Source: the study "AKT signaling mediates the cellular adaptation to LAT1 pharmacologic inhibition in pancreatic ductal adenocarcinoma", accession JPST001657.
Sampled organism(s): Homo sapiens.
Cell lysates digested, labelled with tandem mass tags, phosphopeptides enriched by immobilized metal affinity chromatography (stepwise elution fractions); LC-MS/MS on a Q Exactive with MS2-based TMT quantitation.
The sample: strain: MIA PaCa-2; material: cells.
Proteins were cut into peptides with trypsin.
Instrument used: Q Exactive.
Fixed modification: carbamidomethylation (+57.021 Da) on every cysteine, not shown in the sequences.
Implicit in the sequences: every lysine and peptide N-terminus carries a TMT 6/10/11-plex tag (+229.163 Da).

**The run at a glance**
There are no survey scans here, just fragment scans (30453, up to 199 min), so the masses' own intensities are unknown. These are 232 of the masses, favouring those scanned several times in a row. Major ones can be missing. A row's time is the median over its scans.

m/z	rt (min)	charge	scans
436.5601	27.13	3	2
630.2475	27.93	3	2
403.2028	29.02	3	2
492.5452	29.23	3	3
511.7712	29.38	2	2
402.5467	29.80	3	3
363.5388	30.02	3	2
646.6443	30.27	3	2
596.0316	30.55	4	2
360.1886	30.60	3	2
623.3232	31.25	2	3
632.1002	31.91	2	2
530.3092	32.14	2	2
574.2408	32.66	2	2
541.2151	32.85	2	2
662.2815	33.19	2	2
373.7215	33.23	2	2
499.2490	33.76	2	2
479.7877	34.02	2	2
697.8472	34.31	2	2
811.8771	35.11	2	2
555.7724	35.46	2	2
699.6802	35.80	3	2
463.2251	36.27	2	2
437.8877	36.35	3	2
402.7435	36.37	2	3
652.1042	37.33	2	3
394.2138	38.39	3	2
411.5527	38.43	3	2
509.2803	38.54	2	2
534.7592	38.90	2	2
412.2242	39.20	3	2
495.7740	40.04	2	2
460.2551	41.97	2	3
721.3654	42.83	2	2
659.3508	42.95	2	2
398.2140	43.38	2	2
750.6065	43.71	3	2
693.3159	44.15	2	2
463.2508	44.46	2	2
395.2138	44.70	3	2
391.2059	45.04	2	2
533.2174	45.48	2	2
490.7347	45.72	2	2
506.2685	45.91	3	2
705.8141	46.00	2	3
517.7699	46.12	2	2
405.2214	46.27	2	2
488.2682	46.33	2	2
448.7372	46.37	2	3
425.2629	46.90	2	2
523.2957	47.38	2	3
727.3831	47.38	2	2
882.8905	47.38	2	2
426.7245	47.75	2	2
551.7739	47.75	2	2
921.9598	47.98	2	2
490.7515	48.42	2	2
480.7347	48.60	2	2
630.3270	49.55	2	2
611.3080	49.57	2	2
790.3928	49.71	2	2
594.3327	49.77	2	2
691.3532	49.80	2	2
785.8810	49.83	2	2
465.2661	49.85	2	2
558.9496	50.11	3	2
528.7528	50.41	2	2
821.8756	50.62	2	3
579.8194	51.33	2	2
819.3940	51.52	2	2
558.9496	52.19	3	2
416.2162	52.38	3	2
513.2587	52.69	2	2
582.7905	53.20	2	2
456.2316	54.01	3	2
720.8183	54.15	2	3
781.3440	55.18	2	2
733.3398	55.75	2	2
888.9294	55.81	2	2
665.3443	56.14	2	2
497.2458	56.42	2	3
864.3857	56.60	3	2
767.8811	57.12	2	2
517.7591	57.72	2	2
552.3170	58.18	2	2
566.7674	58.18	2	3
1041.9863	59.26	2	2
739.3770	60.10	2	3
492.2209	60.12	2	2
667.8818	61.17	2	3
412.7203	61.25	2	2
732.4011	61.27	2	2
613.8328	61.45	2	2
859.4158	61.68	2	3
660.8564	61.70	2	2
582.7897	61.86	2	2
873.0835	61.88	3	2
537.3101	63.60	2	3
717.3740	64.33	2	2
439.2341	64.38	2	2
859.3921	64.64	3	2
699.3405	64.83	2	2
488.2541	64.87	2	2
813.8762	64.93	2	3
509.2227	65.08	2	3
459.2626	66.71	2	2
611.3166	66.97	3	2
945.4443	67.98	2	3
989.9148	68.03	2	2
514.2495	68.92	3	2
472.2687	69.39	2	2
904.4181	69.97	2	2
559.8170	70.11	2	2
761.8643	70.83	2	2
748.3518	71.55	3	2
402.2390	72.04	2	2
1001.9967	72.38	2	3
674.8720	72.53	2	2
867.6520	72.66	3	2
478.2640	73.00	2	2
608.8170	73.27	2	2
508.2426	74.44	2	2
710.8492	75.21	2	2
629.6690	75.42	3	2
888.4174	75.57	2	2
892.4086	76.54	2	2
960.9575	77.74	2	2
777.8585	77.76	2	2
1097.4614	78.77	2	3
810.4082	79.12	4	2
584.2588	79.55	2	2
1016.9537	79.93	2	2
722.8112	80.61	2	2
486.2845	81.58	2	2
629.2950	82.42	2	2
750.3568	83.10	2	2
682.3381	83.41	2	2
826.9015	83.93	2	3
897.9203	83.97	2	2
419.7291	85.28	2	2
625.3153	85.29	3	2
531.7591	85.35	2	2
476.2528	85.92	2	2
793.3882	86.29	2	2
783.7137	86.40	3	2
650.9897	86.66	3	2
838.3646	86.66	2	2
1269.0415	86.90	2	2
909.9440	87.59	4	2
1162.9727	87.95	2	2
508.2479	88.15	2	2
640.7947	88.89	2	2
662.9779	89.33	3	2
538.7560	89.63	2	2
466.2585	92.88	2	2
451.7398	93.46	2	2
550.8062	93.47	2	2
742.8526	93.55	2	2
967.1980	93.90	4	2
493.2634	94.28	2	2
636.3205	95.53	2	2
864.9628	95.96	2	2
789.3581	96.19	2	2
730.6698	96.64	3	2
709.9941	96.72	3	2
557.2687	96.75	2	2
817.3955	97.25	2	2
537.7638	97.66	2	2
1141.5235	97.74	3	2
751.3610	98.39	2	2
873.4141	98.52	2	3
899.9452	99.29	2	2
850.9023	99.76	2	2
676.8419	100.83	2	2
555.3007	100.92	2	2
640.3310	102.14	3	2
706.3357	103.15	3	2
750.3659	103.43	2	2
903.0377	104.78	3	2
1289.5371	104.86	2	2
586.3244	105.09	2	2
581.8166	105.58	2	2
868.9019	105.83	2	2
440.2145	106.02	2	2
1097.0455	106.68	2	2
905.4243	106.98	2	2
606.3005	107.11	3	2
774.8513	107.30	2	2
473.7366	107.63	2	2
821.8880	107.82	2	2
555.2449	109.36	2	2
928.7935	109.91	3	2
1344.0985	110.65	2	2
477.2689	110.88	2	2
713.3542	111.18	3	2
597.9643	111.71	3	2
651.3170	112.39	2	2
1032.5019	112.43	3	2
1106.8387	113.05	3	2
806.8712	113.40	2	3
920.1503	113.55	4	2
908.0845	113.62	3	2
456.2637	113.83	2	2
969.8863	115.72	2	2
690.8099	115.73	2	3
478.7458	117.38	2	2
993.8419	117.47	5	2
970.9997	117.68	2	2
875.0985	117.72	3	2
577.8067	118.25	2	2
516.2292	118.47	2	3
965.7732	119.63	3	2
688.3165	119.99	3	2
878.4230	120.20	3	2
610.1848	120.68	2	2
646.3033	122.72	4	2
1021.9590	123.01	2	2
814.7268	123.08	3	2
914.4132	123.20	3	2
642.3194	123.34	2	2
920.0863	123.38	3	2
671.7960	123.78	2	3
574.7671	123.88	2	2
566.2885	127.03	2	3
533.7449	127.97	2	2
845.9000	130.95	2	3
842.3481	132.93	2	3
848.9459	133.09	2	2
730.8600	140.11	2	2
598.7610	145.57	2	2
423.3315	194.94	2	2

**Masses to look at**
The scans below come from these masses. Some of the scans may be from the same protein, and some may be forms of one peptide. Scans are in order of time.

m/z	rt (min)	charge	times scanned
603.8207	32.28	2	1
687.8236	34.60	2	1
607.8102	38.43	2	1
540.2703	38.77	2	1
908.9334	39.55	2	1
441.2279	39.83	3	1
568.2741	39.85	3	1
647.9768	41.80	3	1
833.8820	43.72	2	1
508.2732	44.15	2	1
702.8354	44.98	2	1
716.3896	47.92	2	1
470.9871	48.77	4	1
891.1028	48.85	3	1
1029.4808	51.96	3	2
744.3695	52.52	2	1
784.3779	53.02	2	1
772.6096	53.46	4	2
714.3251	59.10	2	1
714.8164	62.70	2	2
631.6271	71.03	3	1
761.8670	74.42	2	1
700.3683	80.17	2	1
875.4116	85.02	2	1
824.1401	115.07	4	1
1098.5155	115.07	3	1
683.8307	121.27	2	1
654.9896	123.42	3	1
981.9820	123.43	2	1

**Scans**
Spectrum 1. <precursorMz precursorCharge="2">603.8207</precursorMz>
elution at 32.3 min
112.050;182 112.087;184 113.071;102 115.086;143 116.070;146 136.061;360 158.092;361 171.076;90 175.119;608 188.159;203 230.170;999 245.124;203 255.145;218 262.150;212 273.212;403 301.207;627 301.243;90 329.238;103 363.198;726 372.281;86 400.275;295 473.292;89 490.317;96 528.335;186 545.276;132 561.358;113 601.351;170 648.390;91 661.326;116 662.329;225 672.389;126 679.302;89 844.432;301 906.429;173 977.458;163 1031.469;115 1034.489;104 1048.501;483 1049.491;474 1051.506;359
Peptide call: AVQGSGDTSR
Assignment confidence: 90%
Peaks accounted for:
- imm R-NH3, 112.087
- y(1)-NH3, 158.092
- y(1), 175.119
- tag ion, 230.170
- y(2)-NH3, 245.124
- y(2), 262.150
- a(1), 273.212
- b(1), 301.207
- y(3), 363.198
- a(2), 372.281
- b(2), 400.275
- b(3), 528.335
- b(5), 672.389
- y(7), 679.302
- b(7), 844.432
- y(9), 906.429

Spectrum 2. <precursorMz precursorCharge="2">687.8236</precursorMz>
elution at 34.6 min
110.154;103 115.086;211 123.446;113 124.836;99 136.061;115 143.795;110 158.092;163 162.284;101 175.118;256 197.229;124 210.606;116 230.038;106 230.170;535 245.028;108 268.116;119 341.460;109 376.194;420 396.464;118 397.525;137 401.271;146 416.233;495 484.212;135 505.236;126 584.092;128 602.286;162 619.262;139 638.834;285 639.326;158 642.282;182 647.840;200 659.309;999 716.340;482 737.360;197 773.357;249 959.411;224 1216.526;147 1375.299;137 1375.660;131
Peptide call: ADQGDGPEGSGR
Assignment confidence: 99%
Peaks accounted for:
- y(1)-NH3, 158.092
- y(1), 175.118
- tag ion, 230.170
- y(4), 376.194
- b(2), 416.233
- y(5), 505.236
- y(6), 602.286
- y(7)-NH3, 642.282
- y(7), 659.309
- b(5), 716.340
- b(6), 773.357
- y(10), 959.411

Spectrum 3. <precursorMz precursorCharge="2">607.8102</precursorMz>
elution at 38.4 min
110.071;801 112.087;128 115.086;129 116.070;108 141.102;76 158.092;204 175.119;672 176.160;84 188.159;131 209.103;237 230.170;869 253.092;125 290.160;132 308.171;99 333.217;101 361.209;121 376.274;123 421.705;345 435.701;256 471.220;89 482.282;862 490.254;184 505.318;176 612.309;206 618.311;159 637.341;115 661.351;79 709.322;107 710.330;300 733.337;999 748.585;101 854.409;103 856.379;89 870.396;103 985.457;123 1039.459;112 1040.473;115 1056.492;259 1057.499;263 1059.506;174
Peptide call: MEQDHAVR
Assignment confidence: 99%
Peaks accounted for:
- imm H, 110.071
- imm R-NH3, 112.087
- y(1)-NH3, 158.092
- y(1), 175.119
- internal HA, 209.103
- tag ion, 230.170
- internal DH, 253.092
- internal HAV, 308.171
- a(1), 333.217
- b(1), 361.209
- b(5)^2, 435.701
- b(6)^2, 471.220
- y(4), 482.282
- b(2), 490.254
- b(3), 618.311
- b(4), 733.337
- y(7), 854.409
- b(5), 870.396

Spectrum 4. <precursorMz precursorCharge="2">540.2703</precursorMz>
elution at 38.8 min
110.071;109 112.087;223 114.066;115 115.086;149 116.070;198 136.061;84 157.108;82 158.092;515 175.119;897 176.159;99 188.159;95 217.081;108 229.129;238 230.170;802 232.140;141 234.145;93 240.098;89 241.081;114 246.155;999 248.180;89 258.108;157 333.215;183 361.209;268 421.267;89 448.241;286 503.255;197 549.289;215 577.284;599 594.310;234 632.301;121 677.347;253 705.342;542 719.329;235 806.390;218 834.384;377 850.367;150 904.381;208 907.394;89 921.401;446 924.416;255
Peptide call: MSEQEAR
Assignment confidence: 99%
Peaks accounted for:
- imm R-NH3, 112.087
- y(1)-H2O, 157.108
- y(1)-NH3, 158.092
- y(1), 175.119
- internal SE, 217.081
- y(2)-NH3, 229.129
- tag ion, 230.170
- internal EQ-H2O, 240.098
- y(2), 246.155
- internal EQ, 258.108
- a(1), 333.215
- b(1), 361.209
- b(2), 448.241
- y(4), 503.255
- a(3), 549.289
- b(3), 577.284
- y(5), 632.301
- a(4), 677.347
- b(4), 705.342
- y(6), 719.329
- a(5), 806.390
- b(5), 834.384

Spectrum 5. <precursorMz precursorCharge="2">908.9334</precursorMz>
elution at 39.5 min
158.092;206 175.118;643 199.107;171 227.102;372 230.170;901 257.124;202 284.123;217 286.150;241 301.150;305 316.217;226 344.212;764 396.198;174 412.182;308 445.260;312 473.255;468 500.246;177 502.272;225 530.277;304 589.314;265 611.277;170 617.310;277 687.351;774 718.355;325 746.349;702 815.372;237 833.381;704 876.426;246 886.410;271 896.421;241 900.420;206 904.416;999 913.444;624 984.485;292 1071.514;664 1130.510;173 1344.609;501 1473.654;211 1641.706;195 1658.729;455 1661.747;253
Peptide call: NEGSESAPEGQAQQR
Assignment confidence: 99%
Peaks accounted for:
- y(1)-NH3, 158.092
- y(1), 175.118
- internal PE-CO, 199.107
- internal PE, 227.102
- tag ion, 230.170
- internal QQ, 257.124
- internal PEG, 284.123
- y(2)-NH3, 286.150
- a(1), 316.217
- b(1), 344.212
- internal PEGQ, 412.182
- a(2), 445.260
- b(2), 473.255
- y(4), 502.272
- b(3), 530.277
- a(4), 589.314
- internal PEGQAQ, 611.277
- b(4), 617.310
- y(6), 687.351
- a(5), 718.355
- b(5), 746.349
- b(6)-H2O, 815.372
- b(6), 833.381
- a(7), 876.426
- b(7)-H2O, 886.410
- y(8)-NH3, 896.421
- p-NH3^2, 900.420
- b(7), 904.416
- y(8), 913.444
- y(9), 984.485
- y(10), 1071.514
- b(9), 1130.510
- y(13), 1344.609
- y(14), 1473.654

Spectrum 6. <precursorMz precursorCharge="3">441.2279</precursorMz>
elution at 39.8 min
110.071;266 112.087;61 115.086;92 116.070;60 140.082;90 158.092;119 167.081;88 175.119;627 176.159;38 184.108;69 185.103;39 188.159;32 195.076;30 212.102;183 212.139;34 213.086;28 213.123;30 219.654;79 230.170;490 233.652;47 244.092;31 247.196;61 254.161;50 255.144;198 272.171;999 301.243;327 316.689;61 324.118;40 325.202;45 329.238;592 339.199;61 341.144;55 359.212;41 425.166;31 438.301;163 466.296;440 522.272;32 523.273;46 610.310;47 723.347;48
Peptide call: VHPNEEDPR
Assignment confidence: 98%
Peaks accounted for:
- imm H, 110.071
- imm R-NH3, 112.087
- y(1)-NH3, 158.092
- y(1), 175.119
- internal PN-CO, 184.108
- internal PN, 212.102
- internal DP, 213.086
- tag ion, 230.170
- b(2)^2, 233.652
- internal NE, 244.092
- y(2)-H2O, 254.161
- y(2)-NH3, 255.144
- y(2), 272.171
- a(1), 301.243
- b(1), 329.238
- b(4)^2, 339.199
- internal PNE, 341.144
- a(2), 438.301
- b(2), 466.296

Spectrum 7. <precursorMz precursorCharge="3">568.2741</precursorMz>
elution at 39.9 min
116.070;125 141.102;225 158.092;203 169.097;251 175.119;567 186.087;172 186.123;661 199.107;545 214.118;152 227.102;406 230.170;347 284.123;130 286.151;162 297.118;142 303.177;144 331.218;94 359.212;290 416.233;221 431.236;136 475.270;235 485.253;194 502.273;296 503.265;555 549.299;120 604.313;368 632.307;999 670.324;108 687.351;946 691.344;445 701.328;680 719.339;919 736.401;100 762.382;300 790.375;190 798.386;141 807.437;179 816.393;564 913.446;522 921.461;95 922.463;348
Relative to scan 5, this peptide measures about 114.05 Da lighter. Shared peaks include that scan's y(1), y(4), y(6) and y(8). Shifted by that mass: scan 5's b(2) to 359.212 (b(1) here), b(3) to 416.233 (b(2) here), b(4) to 503.265 (b(3) here), b(5) to 632.307 (b(4) here), b(6) to 719.339 (b(5) here).
Peptide call: EGSESAPEGQAQQR
Assignment confidence: 90%
Peaks accounted for:
- internal AP-CO, 141.102
- y(1)-NH3, 158.092
- internal AP, 169.097
- y(1), 175.119
- internal GQ, 186.087
- internal PE-CO, 199.107
- internal PE, 227.102
- tag ion, 230.170
- internal PEG, 284.123
- y(2)-NH3, 286.151
- y(2), 303.177
- a(1), 331.218
- b(1), 359.212
- b(2), 416.233
- y(3), 431.236
- a(3), 475.270
- b(3)-H2O, 485.253
- y(4), 502.273
- b(3), 503.265
- a(4), 604.313
- b(4), 632.307
- y(6)-NH3, 670.324
- y(6), 687.351
- a(5), 691.344
- b(5)-H2O, 701.328
- b(5), 719.339
- a(6), 762.382
- b(6), 790.375
- y(7)-H2O, 798.386
- y(7), 816.393
- y(8), 913.446

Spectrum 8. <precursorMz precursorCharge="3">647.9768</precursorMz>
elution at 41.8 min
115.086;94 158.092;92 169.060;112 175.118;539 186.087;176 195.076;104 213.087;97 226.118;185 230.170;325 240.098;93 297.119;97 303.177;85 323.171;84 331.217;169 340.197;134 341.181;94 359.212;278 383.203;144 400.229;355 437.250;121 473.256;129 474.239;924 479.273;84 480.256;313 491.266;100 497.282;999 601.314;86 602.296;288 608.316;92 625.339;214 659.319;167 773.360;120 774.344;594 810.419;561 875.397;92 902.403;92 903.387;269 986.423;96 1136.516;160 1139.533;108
Peptide call: EN[Deamidated]QGDETQGQQPPQR
Assignment confidence: 90%
Competing matches: ENQ[Deamidated]GDETQGQQPPQR 5%
Fragments explained for the first candidate:
- y(1)-NH3, 158.092
- y(1), 175.118
- internal QG, 186.087
- internal QP, 226.118
- tag ion, 230.170
- y(2), 303.177
- internal QPP, 323.171
- a(1), 331.217
- b(1), 359.212
- y(3)-NH3, 383.203
- y(3), 400.229
- b(2), 474.239
- y(4)-H2O, 479.273
- y(4)-NH3, 480.256
- y(4), 497.282
- b(3), 602.296
- y(5)-NH3, 608.316
- y(5), 625.339
- b(4), 659.319
- b(5), 774.344
- y(7), 810.419
- a(6), 875.397
- b(6), 903.387
- b(7)-H2O, 986.423

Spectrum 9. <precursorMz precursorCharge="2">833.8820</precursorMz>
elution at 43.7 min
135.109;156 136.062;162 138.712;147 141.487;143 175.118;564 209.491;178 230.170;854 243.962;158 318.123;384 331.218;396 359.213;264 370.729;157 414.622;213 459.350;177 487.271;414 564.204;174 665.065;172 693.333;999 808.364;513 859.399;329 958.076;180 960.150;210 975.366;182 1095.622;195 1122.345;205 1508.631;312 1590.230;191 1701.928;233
Peptide call: EQEQDDSTVACR
Assignment confidence: 85%
Peaks accounted for:
- y(1), 175.118
- tag ion, 230.170
- y(2)-NH3, 318.123
- a(1), 331.218
- b(1), 359.213
- b(2), 487.271
- y(6), 693.333
- y(7), 808.364
- b(5), 859.399

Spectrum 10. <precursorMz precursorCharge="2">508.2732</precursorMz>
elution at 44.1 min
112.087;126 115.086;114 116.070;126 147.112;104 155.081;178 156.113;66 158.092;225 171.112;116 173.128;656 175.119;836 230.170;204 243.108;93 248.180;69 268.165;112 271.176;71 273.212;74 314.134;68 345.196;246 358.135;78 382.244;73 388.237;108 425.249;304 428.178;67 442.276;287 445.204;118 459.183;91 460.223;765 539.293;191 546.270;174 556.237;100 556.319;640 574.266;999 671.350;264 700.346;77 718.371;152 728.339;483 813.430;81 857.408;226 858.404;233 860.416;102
Peptide call: DDNPGLR
Assignment confidence: 99%
Peaks accounted for:
- imm R-NH3, 112.087
- internal PG, 155.081
- y(1)-NH3, 158.092
- internal GL, 171.112
- y(1), 175.119
- tag ion, 230.170
- internal PGL, 268.165
- y(2)-NH3, 271.176
- b(1), 345.196
- y(4)-NH3, 425.249
- y(4), 442.276
- b(2), 460.223
- y(5)-NH3, 539.293
- a(3), 546.270
- y(5), 556.319
- b(3), 574.266
- y(6), 671.350
- a(5), 700.346
- b(5), 728.339

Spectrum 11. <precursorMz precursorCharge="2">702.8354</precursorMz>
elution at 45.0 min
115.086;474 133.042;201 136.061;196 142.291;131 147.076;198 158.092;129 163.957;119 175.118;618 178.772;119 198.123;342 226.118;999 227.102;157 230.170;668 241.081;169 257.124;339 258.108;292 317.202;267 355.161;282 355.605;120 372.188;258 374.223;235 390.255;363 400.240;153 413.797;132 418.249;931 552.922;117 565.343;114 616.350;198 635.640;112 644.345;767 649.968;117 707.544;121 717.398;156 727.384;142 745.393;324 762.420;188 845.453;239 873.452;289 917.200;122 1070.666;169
Peptide call: STPETQCPQQ
Assignment confidence: 99%
Peaks accounted for:
- imm C(cam), 133.042
- y(1), 147.076
- tag ion, 230.170
- y(2)-H2O, 257.124
- y(2)-NH3, 258.108
- b(1), 317.202
- y(3)-NH3, 355.161
- y(3), 372.188
- a(2), 390.255
- b(2)-H2O, 400.240
- b(2), 418.249
- a(4), 616.350
- b(4), 644.345
- a(5), 717.398
- b(5)-H2O, 727.384
- b(5), 745.393
- a(6), 845.453
- b(6), 873.452

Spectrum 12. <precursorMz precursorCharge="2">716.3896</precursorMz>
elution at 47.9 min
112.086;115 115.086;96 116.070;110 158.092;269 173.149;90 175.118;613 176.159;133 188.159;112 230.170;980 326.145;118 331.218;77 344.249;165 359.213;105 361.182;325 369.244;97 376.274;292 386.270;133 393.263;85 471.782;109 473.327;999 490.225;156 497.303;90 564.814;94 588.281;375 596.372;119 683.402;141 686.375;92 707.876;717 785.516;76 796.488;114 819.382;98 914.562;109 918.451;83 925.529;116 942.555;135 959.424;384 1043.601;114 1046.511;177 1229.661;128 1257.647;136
Peptide call: RQVSIEEGER
Assignment confidence: 99%
Peaks accounted for:
- imm R-NH3, 112.086
- y(1)-NH3, 158.092
- y(1), 175.118
- tag ion, 230.170
- y(3), 361.182
- b(1), 386.270
- b(6)^2, 471.782
- y(4), 490.225
- b(2)-NH3, 497.303
- b(8)^2, 564.814
- b(3)-NH3, 596.372
- b(4)-NH3, 683.402
- p-NH3^2, 707.876
- b(5)-NH3, 796.488
- y(7), 819.382
- a(6), 914.562
- y(8), 918.451
- b(6)-NH3, 925.529
- b(6), 942.555
- y(9), 1046.511

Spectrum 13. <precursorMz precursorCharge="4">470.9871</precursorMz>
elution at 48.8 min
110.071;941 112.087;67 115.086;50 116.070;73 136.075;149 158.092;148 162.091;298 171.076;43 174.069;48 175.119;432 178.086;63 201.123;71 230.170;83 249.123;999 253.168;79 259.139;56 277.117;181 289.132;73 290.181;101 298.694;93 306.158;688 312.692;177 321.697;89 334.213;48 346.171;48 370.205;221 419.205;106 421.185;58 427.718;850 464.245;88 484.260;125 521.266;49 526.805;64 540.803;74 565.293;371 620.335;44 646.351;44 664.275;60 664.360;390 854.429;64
Peptide call: RHTDDEMTGYVATR
Assignment confidence: 40%
Peaks accounted for:
- imm H, 110.071
- imm R-NH3, 112.087
- imm Y, 136.075
- y(1)-NH3, 158.092
- y(1), 175.119
- tag ion, 230.170
- y(2)-NH3, 259.139
- b(3)^2, 312.692
- b(4)^2, 370.205
- b(5)-NH3^2, 419.205
- b(5)^2, 427.718
- b(5), 854.429

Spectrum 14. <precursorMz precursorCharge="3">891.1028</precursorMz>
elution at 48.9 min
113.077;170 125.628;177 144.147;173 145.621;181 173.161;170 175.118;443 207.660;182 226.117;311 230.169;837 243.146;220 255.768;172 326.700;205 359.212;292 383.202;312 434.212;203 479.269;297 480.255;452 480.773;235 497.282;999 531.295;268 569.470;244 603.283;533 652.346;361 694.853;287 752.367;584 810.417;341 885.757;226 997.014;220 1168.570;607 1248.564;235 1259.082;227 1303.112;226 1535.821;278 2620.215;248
Compared with scan 8, the neutral mass is about 729.38 Da heavier. Recurring here: scan 8's b(1), y(1), y(4) and y(7).
Peptide call: EEDKENQGDETQGQQPPQR
Assignment confidence: 90%
Peaks accounted for:
- y(1), 175.118
- internal QP, 226.117
- tag ion, 230.169
- b(1), 359.212
- y(3)-NH3, 383.202
- y(4)-H2O, 479.269
- y(4)-NH3, 480.255
- b(4)^2, 480.773
- y(4), 497.282
- b(3), 603.283
- b(8)^2, 694.853
- b(9)^2, 752.367
- y(7), 810.417
- y(10), 1168.570

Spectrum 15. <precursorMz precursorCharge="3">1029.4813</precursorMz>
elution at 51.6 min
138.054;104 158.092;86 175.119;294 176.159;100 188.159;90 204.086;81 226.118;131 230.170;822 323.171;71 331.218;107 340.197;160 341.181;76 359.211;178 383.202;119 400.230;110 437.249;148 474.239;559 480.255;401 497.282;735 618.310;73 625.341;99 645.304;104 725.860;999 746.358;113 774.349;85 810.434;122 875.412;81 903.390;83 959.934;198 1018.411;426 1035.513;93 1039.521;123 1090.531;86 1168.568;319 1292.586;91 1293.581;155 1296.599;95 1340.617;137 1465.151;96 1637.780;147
Against scan 14, the neutral mass is about 415.14 Da heavier. The peaks in common include scan 14's b(1), y(1), y(4) and y(10). Shifted by that mass, divided by the ion's charge: that scan's b(3) to 1018.411 (b(7) here), b(9)^2 to 959.934 (b(13)^2 here).
Peptide call: EDGNEEDKENQGDETQGQQPPQR
Assignment confidence: 99%
Peaks accounted for:
- y(1)-NH3, 158.092
- y(1), 175.119
- internal QP, 226.118
- tag ion, 230.170
- internal QPP, 323.171
- a(1), 331.218
- b(1), 359.211
- y(3)-NH3, 383.202
- y(3), 400.230
- b(2), 474.239
- y(4)-NH3, 480.255
- y(4), 497.282
- y(5), 625.341
- b(4), 645.304
- b(5), 774.349
- b(6), 903.390
- b(13)^2, 959.934
- b(7), 1018.411
- y(9), 1039.521
- y(10), 1168.568
- y(12), 1340.617

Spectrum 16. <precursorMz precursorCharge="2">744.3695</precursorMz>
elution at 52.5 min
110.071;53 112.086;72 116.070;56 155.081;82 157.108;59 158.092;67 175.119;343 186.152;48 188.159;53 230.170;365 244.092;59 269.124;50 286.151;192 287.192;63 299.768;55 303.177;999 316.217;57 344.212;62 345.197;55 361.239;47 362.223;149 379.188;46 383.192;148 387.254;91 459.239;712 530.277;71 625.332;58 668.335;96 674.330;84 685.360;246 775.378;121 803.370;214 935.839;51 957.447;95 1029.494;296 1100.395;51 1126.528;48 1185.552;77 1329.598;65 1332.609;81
Peptide call: GGN[Deamidated]ASGEPGLDQR
Assignment confidence: 98%
Peaks accounted for:
- imm R-NH3, 112.086
- internal PG, 155.081
- y(1)-H2O, 157.108
- y(1)-NH3, 158.092
- y(1), 175.119
- tag ion, 230.170
- internal DQ, 244.092
- y(2)-NH3, 286.151
- b(1), 287.192
- y(2), 303.177
- a(2), 316.217
- b(2), 344.212
- internal PGLD, 383.192
- b(3), 459.239
- b(4), 530.277
- y(6)-NH3, 668.335
- b(6), 674.330
- y(6), 685.360
- a(7), 775.378
- b(7), 803.370
- b(9), 957.447
- y(10), 1029.494
- b(11), 1185.552

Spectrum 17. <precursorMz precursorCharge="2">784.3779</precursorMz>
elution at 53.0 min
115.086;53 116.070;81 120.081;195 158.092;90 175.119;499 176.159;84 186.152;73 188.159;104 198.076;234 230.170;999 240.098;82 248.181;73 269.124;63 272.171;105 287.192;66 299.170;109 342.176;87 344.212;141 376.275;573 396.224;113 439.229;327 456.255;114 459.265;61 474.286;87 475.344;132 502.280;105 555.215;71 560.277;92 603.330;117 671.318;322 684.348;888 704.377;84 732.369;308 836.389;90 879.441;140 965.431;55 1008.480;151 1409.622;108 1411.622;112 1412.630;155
Peptide call: GSQTEFEQQER
Assignment confidence: 99%
Peaks accounted for:
- imm F, 120.081
- y(1)-NH3, 158.092
- y(1), 175.119
- tag ion, 230.170
- b(1), 287.192
- a(3), 474.286
- b(3), 502.280
- y(4), 560.277
- b(4), 603.330
- a(5), 704.377
- b(5), 732.369
- y(6), 836.389
- b(6), 879.441
- y(7), 965.431
- b(7), 1008.480

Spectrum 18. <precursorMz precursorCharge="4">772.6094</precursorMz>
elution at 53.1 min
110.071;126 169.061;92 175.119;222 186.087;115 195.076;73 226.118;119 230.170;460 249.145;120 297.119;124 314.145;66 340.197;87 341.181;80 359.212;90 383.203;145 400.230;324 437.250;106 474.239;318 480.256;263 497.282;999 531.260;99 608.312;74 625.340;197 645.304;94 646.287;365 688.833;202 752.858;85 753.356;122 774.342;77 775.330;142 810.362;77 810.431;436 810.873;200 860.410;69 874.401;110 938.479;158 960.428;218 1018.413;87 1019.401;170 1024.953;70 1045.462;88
Relative to scan 15, this peptide measures about 0.99 Da heavier. Shared peaks include that scan's b(1), b(2), y(1), y(3), y(4) and y(5). Shifted by that mass, divided by the ion's charge: scan 15's b(4) to 646.287, b(5) to 775.330, b(7) to 1019.401, b(13)^2 to 960.428.
Peptide call: EDGN[Deamidated]EEDKENQGDETQGQQPPQR
Assignment confidence: 95%
Peaks accounted for:
- y(1), 175.119
- internal QG, 186.087
- internal QP, 226.118
- tag ion, 230.170
- y(4)^2, 249.145
- internal QGQ, 314.145
- b(1), 359.212
- y(3)-NH3, 383.203
- y(3), 400.230
- b(2), 474.239
- y(4)-NH3, 480.256
- y(4), 497.282
- b(3), 531.260
- y(5)-NH3, 608.312
- y(5), 625.340
- b(4), 646.287
- b(8)^2, 688.833
- b(9)^2, 753.356
- b(5), 775.330
- b(11)^2, 874.401
- y(8), 938.479
- b(13)^2, 960.428
- b(7), 1019.401
- b(14)^2, 1024.953

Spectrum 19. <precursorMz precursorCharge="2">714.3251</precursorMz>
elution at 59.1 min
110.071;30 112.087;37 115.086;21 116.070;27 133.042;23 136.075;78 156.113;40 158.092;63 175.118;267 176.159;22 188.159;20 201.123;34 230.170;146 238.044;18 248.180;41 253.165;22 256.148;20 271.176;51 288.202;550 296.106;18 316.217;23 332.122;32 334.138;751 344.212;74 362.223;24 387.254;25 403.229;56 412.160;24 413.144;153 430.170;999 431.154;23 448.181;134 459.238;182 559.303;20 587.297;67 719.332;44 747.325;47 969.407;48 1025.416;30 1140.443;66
Peptide call: NDQCYDDIR
Assignment confidence: 99%
Peaks accounted for:
- imm R-NH3, 112.087
- imm C(cam), 133.042
- imm Y, 136.075
- y(1)-NH3, 158.092
- y(1), 175.118
- tag ion, 230.170
- y(2)-NH3, 271.176
- y(2), 288.202
- a(1), 316.217
- b(1), 344.212
- y(3), 403.229
- b(2), 459.238
- a(3), 559.303
- b(3), 587.297
- a(4), 719.332
- b(4), 747.325
- y(7), 969.407
- b(6), 1025.416
- b(7), 1140.443

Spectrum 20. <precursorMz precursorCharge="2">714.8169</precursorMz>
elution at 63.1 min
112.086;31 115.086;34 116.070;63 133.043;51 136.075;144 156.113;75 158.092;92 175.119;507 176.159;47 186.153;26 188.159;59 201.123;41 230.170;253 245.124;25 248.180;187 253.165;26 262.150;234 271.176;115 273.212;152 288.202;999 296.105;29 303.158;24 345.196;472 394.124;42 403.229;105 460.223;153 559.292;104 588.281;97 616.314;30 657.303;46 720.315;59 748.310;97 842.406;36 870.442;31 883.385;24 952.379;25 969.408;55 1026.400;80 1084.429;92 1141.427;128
Relative to scan 19, this peptide measures about 0.98 Da heavier. Recurring here: that scan's y(1), y(2), y(3) and y(7). Moved by the same mass: that scan's b(1) to 345.196, b(2) to 460.223, b(3) to 588.281, b(4) to 748.310, b(6) to 1026.400.
Peptide call: N[Deamidated]DQCYDDIR
Assignment confidence: 99%
Peaks accounted for:
- imm R-NH3, 112.086
- imm C(cam), 133.043
- imm Y, 136.075
- y(1)-NH3, 158.092
- y(1), 175.119
- tag ion, 230.170
- y(2)-NH3, 271.176
- y(2), 288.202
- b(1), 345.196
- internal YDD, 394.124
- y(3), 403.229
- b(2), 460.223
- b(3), 588.281
- a(4), 720.315
- b(4), 748.310
- y(7)-NH3, 952.379
- y(7), 969.408
- b(6), 1026.400
- y(8), 1084.429
- b(7), 1141.427

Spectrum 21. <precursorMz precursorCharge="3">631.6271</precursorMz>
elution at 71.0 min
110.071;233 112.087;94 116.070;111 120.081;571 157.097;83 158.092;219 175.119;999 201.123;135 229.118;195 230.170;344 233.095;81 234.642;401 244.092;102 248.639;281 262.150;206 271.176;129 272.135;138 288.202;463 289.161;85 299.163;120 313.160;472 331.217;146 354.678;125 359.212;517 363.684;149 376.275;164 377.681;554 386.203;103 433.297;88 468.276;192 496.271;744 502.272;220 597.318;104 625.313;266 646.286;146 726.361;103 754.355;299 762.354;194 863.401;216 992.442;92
Peptide call: EHEEFETMENVNR
Assignment confidence: 99%
Peaks accounted for:
- imm H, 110.071
- imm R-NH3, 112.087
- imm F, 120.081
- y(1)-NH3, 158.092
- y(1), 175.119
- tag ion, 230.170
- internal TM, 233.095
- internal EN, 244.092
- b(2)^2, 248.639
- y(2)-NH3, 272.135
- y(2), 289.161
- b(3)^2, 313.160
- a(1), 331.217
- b(1), 359.212
- b(4)^2, 377.681
- a(2), 468.276
- b(2), 496.271
- y(4), 502.272
- a(3), 597.318
- b(3), 625.313
- a(4), 726.361
- b(4), 754.355
- y(6), 762.354
- y(7), 863.401
- y(8), 992.442

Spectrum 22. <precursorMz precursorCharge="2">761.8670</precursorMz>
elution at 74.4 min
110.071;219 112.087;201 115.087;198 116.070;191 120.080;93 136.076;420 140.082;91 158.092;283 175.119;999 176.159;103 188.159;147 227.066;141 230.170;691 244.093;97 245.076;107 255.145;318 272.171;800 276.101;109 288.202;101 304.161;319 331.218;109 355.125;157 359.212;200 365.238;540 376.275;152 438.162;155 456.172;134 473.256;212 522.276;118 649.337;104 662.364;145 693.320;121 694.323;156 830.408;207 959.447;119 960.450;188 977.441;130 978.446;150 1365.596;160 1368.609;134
Peptide call: ENLEDEYEPR
Assignment confidence: 99%
Peaks accounted for:
- imm R-NH3, 112.087
- imm Y, 136.076
- y(1)-NH3, 158.092
- y(1), 175.119
- internal ED-H2O, 227.066
- tag ion, 230.170
- internal ED, 245.076
- y(2)-NH3, 255.145
- y(2), 272.171
- a(1), 331.218
- b(1), 359.212
- b(2), 473.256
- y(5), 693.320
- b(5), 830.408
- b(6), 959.447

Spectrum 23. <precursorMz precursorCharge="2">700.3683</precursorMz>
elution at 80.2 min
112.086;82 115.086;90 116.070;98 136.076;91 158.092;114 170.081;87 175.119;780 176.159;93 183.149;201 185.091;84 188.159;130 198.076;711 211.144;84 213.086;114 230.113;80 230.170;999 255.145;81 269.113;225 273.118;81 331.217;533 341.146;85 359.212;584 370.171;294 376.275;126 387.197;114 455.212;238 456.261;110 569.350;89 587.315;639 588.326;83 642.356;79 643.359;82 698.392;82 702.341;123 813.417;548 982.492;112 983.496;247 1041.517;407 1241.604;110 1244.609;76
Peptide call: EPIEDLSPDR
Assignment confidence: 99%
Peaks accounted for:
- imm R-NH3, 112.086
- y(1)-NH3, 158.092
- y(1), 175.119
- internal PI-CO, 183.149
- internal SP, 185.091
- internal PI, 211.144
- internal PD, 213.086
- tag ion, 230.170
- y(2)-NH3, 273.118
- a(1), 331.217
- b(1), 359.212
- y(3)-NH3, 370.171
- y(3), 387.197
- internal PIED, 455.212
- b(2), 456.261
- b(3), 569.350
- y(5), 587.315
- b(4), 698.392
- y(6), 702.341
- b(5), 813.417
- y(9), 1041.517

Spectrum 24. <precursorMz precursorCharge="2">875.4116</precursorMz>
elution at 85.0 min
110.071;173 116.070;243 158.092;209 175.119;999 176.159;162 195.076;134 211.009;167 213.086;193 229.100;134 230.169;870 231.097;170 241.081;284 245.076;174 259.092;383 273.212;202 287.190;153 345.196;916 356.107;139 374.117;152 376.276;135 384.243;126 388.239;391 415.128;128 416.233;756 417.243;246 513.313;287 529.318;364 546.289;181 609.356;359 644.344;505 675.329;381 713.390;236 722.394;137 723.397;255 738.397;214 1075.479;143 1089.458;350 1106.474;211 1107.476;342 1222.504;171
Peptide call: not identified

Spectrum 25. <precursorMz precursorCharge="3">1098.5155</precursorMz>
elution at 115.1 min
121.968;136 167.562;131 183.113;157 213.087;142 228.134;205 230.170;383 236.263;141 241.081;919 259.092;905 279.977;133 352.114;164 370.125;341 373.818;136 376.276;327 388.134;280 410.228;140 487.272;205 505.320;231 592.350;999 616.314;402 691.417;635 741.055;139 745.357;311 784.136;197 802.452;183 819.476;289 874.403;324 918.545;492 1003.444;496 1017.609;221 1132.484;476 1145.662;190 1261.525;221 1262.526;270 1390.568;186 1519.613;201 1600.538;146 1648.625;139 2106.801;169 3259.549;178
Peptide call: GAEEEEEEEEEEEEELQVVQVSEK
Assignment confidence: 99%
Peaks accounted for:
- internal QV, 228.134
- tag ion, 230.170
- internal EE-H2O, 241.081
- internal EE, 259.092
- internal EEE-H2O, 370.125
- y(1), 376.276
- internal EEE, 388.134
- b(3), 487.272
- y(2), 505.320
- y(3), 592.350
- b(4), 616.314
- y(4), 691.417
- b(5), 745.357
- y(5)-NH3, 802.452
- y(5), 819.476
- b(6), 874.403
- y(6), 918.545
- b(7), 1003.444
- y(7), 1017.609
- b(8), 1132.484
- y(8), 1145.662
- b(9), 1261.525
- b(9) iso1, 1262.526
- b(10), 1390.568
- b(11), 1519.613

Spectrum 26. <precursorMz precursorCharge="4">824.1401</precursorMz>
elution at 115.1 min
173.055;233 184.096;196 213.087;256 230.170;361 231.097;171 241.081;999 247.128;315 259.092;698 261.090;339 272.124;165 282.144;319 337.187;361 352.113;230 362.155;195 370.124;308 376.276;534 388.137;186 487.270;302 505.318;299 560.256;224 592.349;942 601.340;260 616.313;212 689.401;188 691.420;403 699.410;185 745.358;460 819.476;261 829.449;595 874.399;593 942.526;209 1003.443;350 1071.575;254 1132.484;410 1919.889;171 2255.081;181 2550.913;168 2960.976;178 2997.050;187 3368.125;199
The same neutral mass as scan 25, in a different charge state and at about the same time. The peaks in common include scan 25's b(6), b(7), b(8), y(1), y(2), y(3), y(4) and y(5).
Peptide call: GAEEEEEEEEEEEEELQVVQVSEK
Assignment confidence: 90%
Peaks accounted for:
- tag ion, 230.170
- internal EEE-H2O, 370.124
- y(1), 376.276
- internal EEE, 388.137
- b(3), 487.270
- y(2), 505.318
- y(3), 592.349
- b(4), 616.313
- y(4), 691.420
- b(5), 745.358
- y(5), 819.476
- b(6), 874.399
- b(7), 1003.443
- b(8), 1132.484

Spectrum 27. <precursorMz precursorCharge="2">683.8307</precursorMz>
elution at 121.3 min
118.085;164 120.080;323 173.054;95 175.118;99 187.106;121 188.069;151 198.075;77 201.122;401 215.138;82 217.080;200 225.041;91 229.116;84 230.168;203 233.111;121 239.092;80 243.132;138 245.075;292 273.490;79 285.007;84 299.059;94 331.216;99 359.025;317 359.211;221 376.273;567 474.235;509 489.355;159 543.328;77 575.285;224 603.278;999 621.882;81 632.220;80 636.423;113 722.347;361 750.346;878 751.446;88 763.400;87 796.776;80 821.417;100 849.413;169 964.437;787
Peptide call: EDEFVDLGDV
Assignment confidence: 99%
Peaks accounted for:
- y(1), 118.085
- imm F, 120.080
- internal GD, 173.054
- internal DL-CO, 201.122
- internal DE-CO, 217.080
- internal DL, 229.116
- tag ion, 230.168
- y(2), 233.111
- internal DE, 245.075
- a(1), 331.216
- b(1), 359.211
- b(2), 474.235
- a(3), 575.285
- b(3), 603.278
- a(4), 722.347
- b(4), 750.346
- a(5), 821.417
- b(5), 849.413
- b(6), 964.437

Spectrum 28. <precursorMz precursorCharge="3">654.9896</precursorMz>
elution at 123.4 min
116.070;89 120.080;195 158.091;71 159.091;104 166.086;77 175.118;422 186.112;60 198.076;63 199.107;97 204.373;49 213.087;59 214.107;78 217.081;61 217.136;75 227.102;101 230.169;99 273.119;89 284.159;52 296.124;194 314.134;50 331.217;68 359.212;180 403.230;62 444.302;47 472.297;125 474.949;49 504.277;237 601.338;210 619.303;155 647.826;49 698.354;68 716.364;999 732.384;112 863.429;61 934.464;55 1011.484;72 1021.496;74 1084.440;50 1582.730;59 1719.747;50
Peptide call: ELEDPESAMLDTLDR
Assignment confidence: 99%
Peaks accounted for:
- y(1)-NH3, 158.091
- y(1), 175.118
- internal PE-CO, 199.107
- internal DP, 213.087
- internal ES, 217.081
- internal PE, 227.102
- tag ion, 230.169
- y(2)-NH3, 273.119
- internal PES-H2O, 296.124
- internal PES, 314.134
- a(1), 331.217
- b(1), 359.212
- y(3), 403.230
- a(2), 444.302
- b(2), 472.297
- y(4), 504.277
- b(3), 601.338
- y(5), 619.303
- b(4)-H2O, 698.354
- b(4), 716.364
- y(6), 732.384
- y(7), 863.429
- y(8), 934.464
- b(7)-H2O, 1011.484
- y(9), 1021.496

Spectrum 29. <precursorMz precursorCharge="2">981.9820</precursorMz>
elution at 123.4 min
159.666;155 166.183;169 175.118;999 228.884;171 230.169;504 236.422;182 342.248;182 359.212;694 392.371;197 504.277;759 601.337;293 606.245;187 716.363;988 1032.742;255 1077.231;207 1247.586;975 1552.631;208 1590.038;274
Same neutral mass as scan 28, at another charge and at about the same time. The peaks in common include scan 28's b(1), b(3), b(4), y(1) and y(4).
Peptide call: ELEDPESAMLDTLDR
Assignment confidence: 90%
Peaks accounted for:
- y(1), 175.118
- tag ion, 230.169
- b(1), 359.212
- y(4), 504.277
- b(3), 601.337
- b(4), 716.363
- y(11), 1247.586

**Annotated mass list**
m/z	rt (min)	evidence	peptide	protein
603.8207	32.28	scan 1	AVQGSGDTSR	UIMC1
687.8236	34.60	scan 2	ADQGDGPEGSGR	UIMC1
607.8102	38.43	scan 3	MEQDHAVR	STK10
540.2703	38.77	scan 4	MSEQEAR	UIMC1
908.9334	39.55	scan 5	NEGSESAPEGQAQQR	YBX1
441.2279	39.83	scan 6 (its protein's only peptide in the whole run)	VHPNEEDPR	UBR2 (rests on one peptide)
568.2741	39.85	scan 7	EGSESAPEGQAQQR	YBX1
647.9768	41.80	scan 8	EN[Deamidated]QGDETQGQQPPQR (site uncertain)	YBX1
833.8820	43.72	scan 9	EQEQDDSTVACR	KDM3B
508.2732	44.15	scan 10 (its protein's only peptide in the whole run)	DDNPGLR	RCL1 (rests on one peptide)
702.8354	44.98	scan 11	STPETQCPQQ	SPDL1
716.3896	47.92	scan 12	RQVSIEEGER	RAB6A (or a close relative)
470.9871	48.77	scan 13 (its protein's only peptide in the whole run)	RHTDDEMTGYVATR (only a guess)	MAPK14, if the peptide is right (rests on one peptide)
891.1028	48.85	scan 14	EEDKENQGDETQGQQPPQR	YBX1
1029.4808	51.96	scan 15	EDGNEEDKENQGDETQGQQPPQR	YBX1
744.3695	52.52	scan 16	GGN[Deamidated]ASGEPGLDQR	KDM3B
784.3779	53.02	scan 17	GSQTEFEQQER	SPDL1
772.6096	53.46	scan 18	EDGN[Deamidated]EEDKENQGDETQGQQPPQR	YBX1
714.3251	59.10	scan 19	NDQCYDDIR	CORO1C
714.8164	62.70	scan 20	N[Deamidated]DQCYDDIR	CORO1C
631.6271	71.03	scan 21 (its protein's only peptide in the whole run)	EHEEFETMENVNR	ADCY7 (rests on one peptide)
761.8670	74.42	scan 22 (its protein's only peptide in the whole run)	ENLEDEYEPR	PRIM2 (rests on one peptide)
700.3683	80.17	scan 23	EPIEDLSPDR	ATP13A1
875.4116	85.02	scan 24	no label	-
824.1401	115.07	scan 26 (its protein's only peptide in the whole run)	GAEEEEEEEEEEEEELQVVQVSEK	TIMELESS (rests on one peptide)
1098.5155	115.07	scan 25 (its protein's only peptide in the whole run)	GAEEEEEEEEEEEEELQVVQVSEK	TIMELESS (rests on one peptide)
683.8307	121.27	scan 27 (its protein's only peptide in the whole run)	EDEFVDLGDV	MTMR12 (rests on one peptide)
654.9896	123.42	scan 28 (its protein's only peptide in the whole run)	ELEDPESAMLDTLDR	SPATS2 (rests on one peptide)
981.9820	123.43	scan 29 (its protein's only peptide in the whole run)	ELEDPESAMLDTLDR	SPATS2 (rests on one peptide)

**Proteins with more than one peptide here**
- Scans 1, 2 and 4: 3 peptides of BRCA1-A complex subunit RAP80 (UIMC1, Q96RL1). These scans cover residues 91-97, 246-255 and 588-599 of its 719 residues.
- Scans 5, 7, 8, 14, 15 and 18: 5 peptides of Y-box-binding protein 1 (YBX1, P67809). These scans cover residues 171-185 and 257-279 of its 324 residues.
- Scans 9 and 16: 2 peptides of Lysine-specific demethylase 3B (KDM3B, Q7LBC6). These scans cover residues 326-338 and 927-938 of its 1761 residues.
- Scans 11 and 17: 2 peptides of Protein Spindly (SPDL1, Q96EA4). These scans cover residues 308-318 and 596-605 of its 605 residues.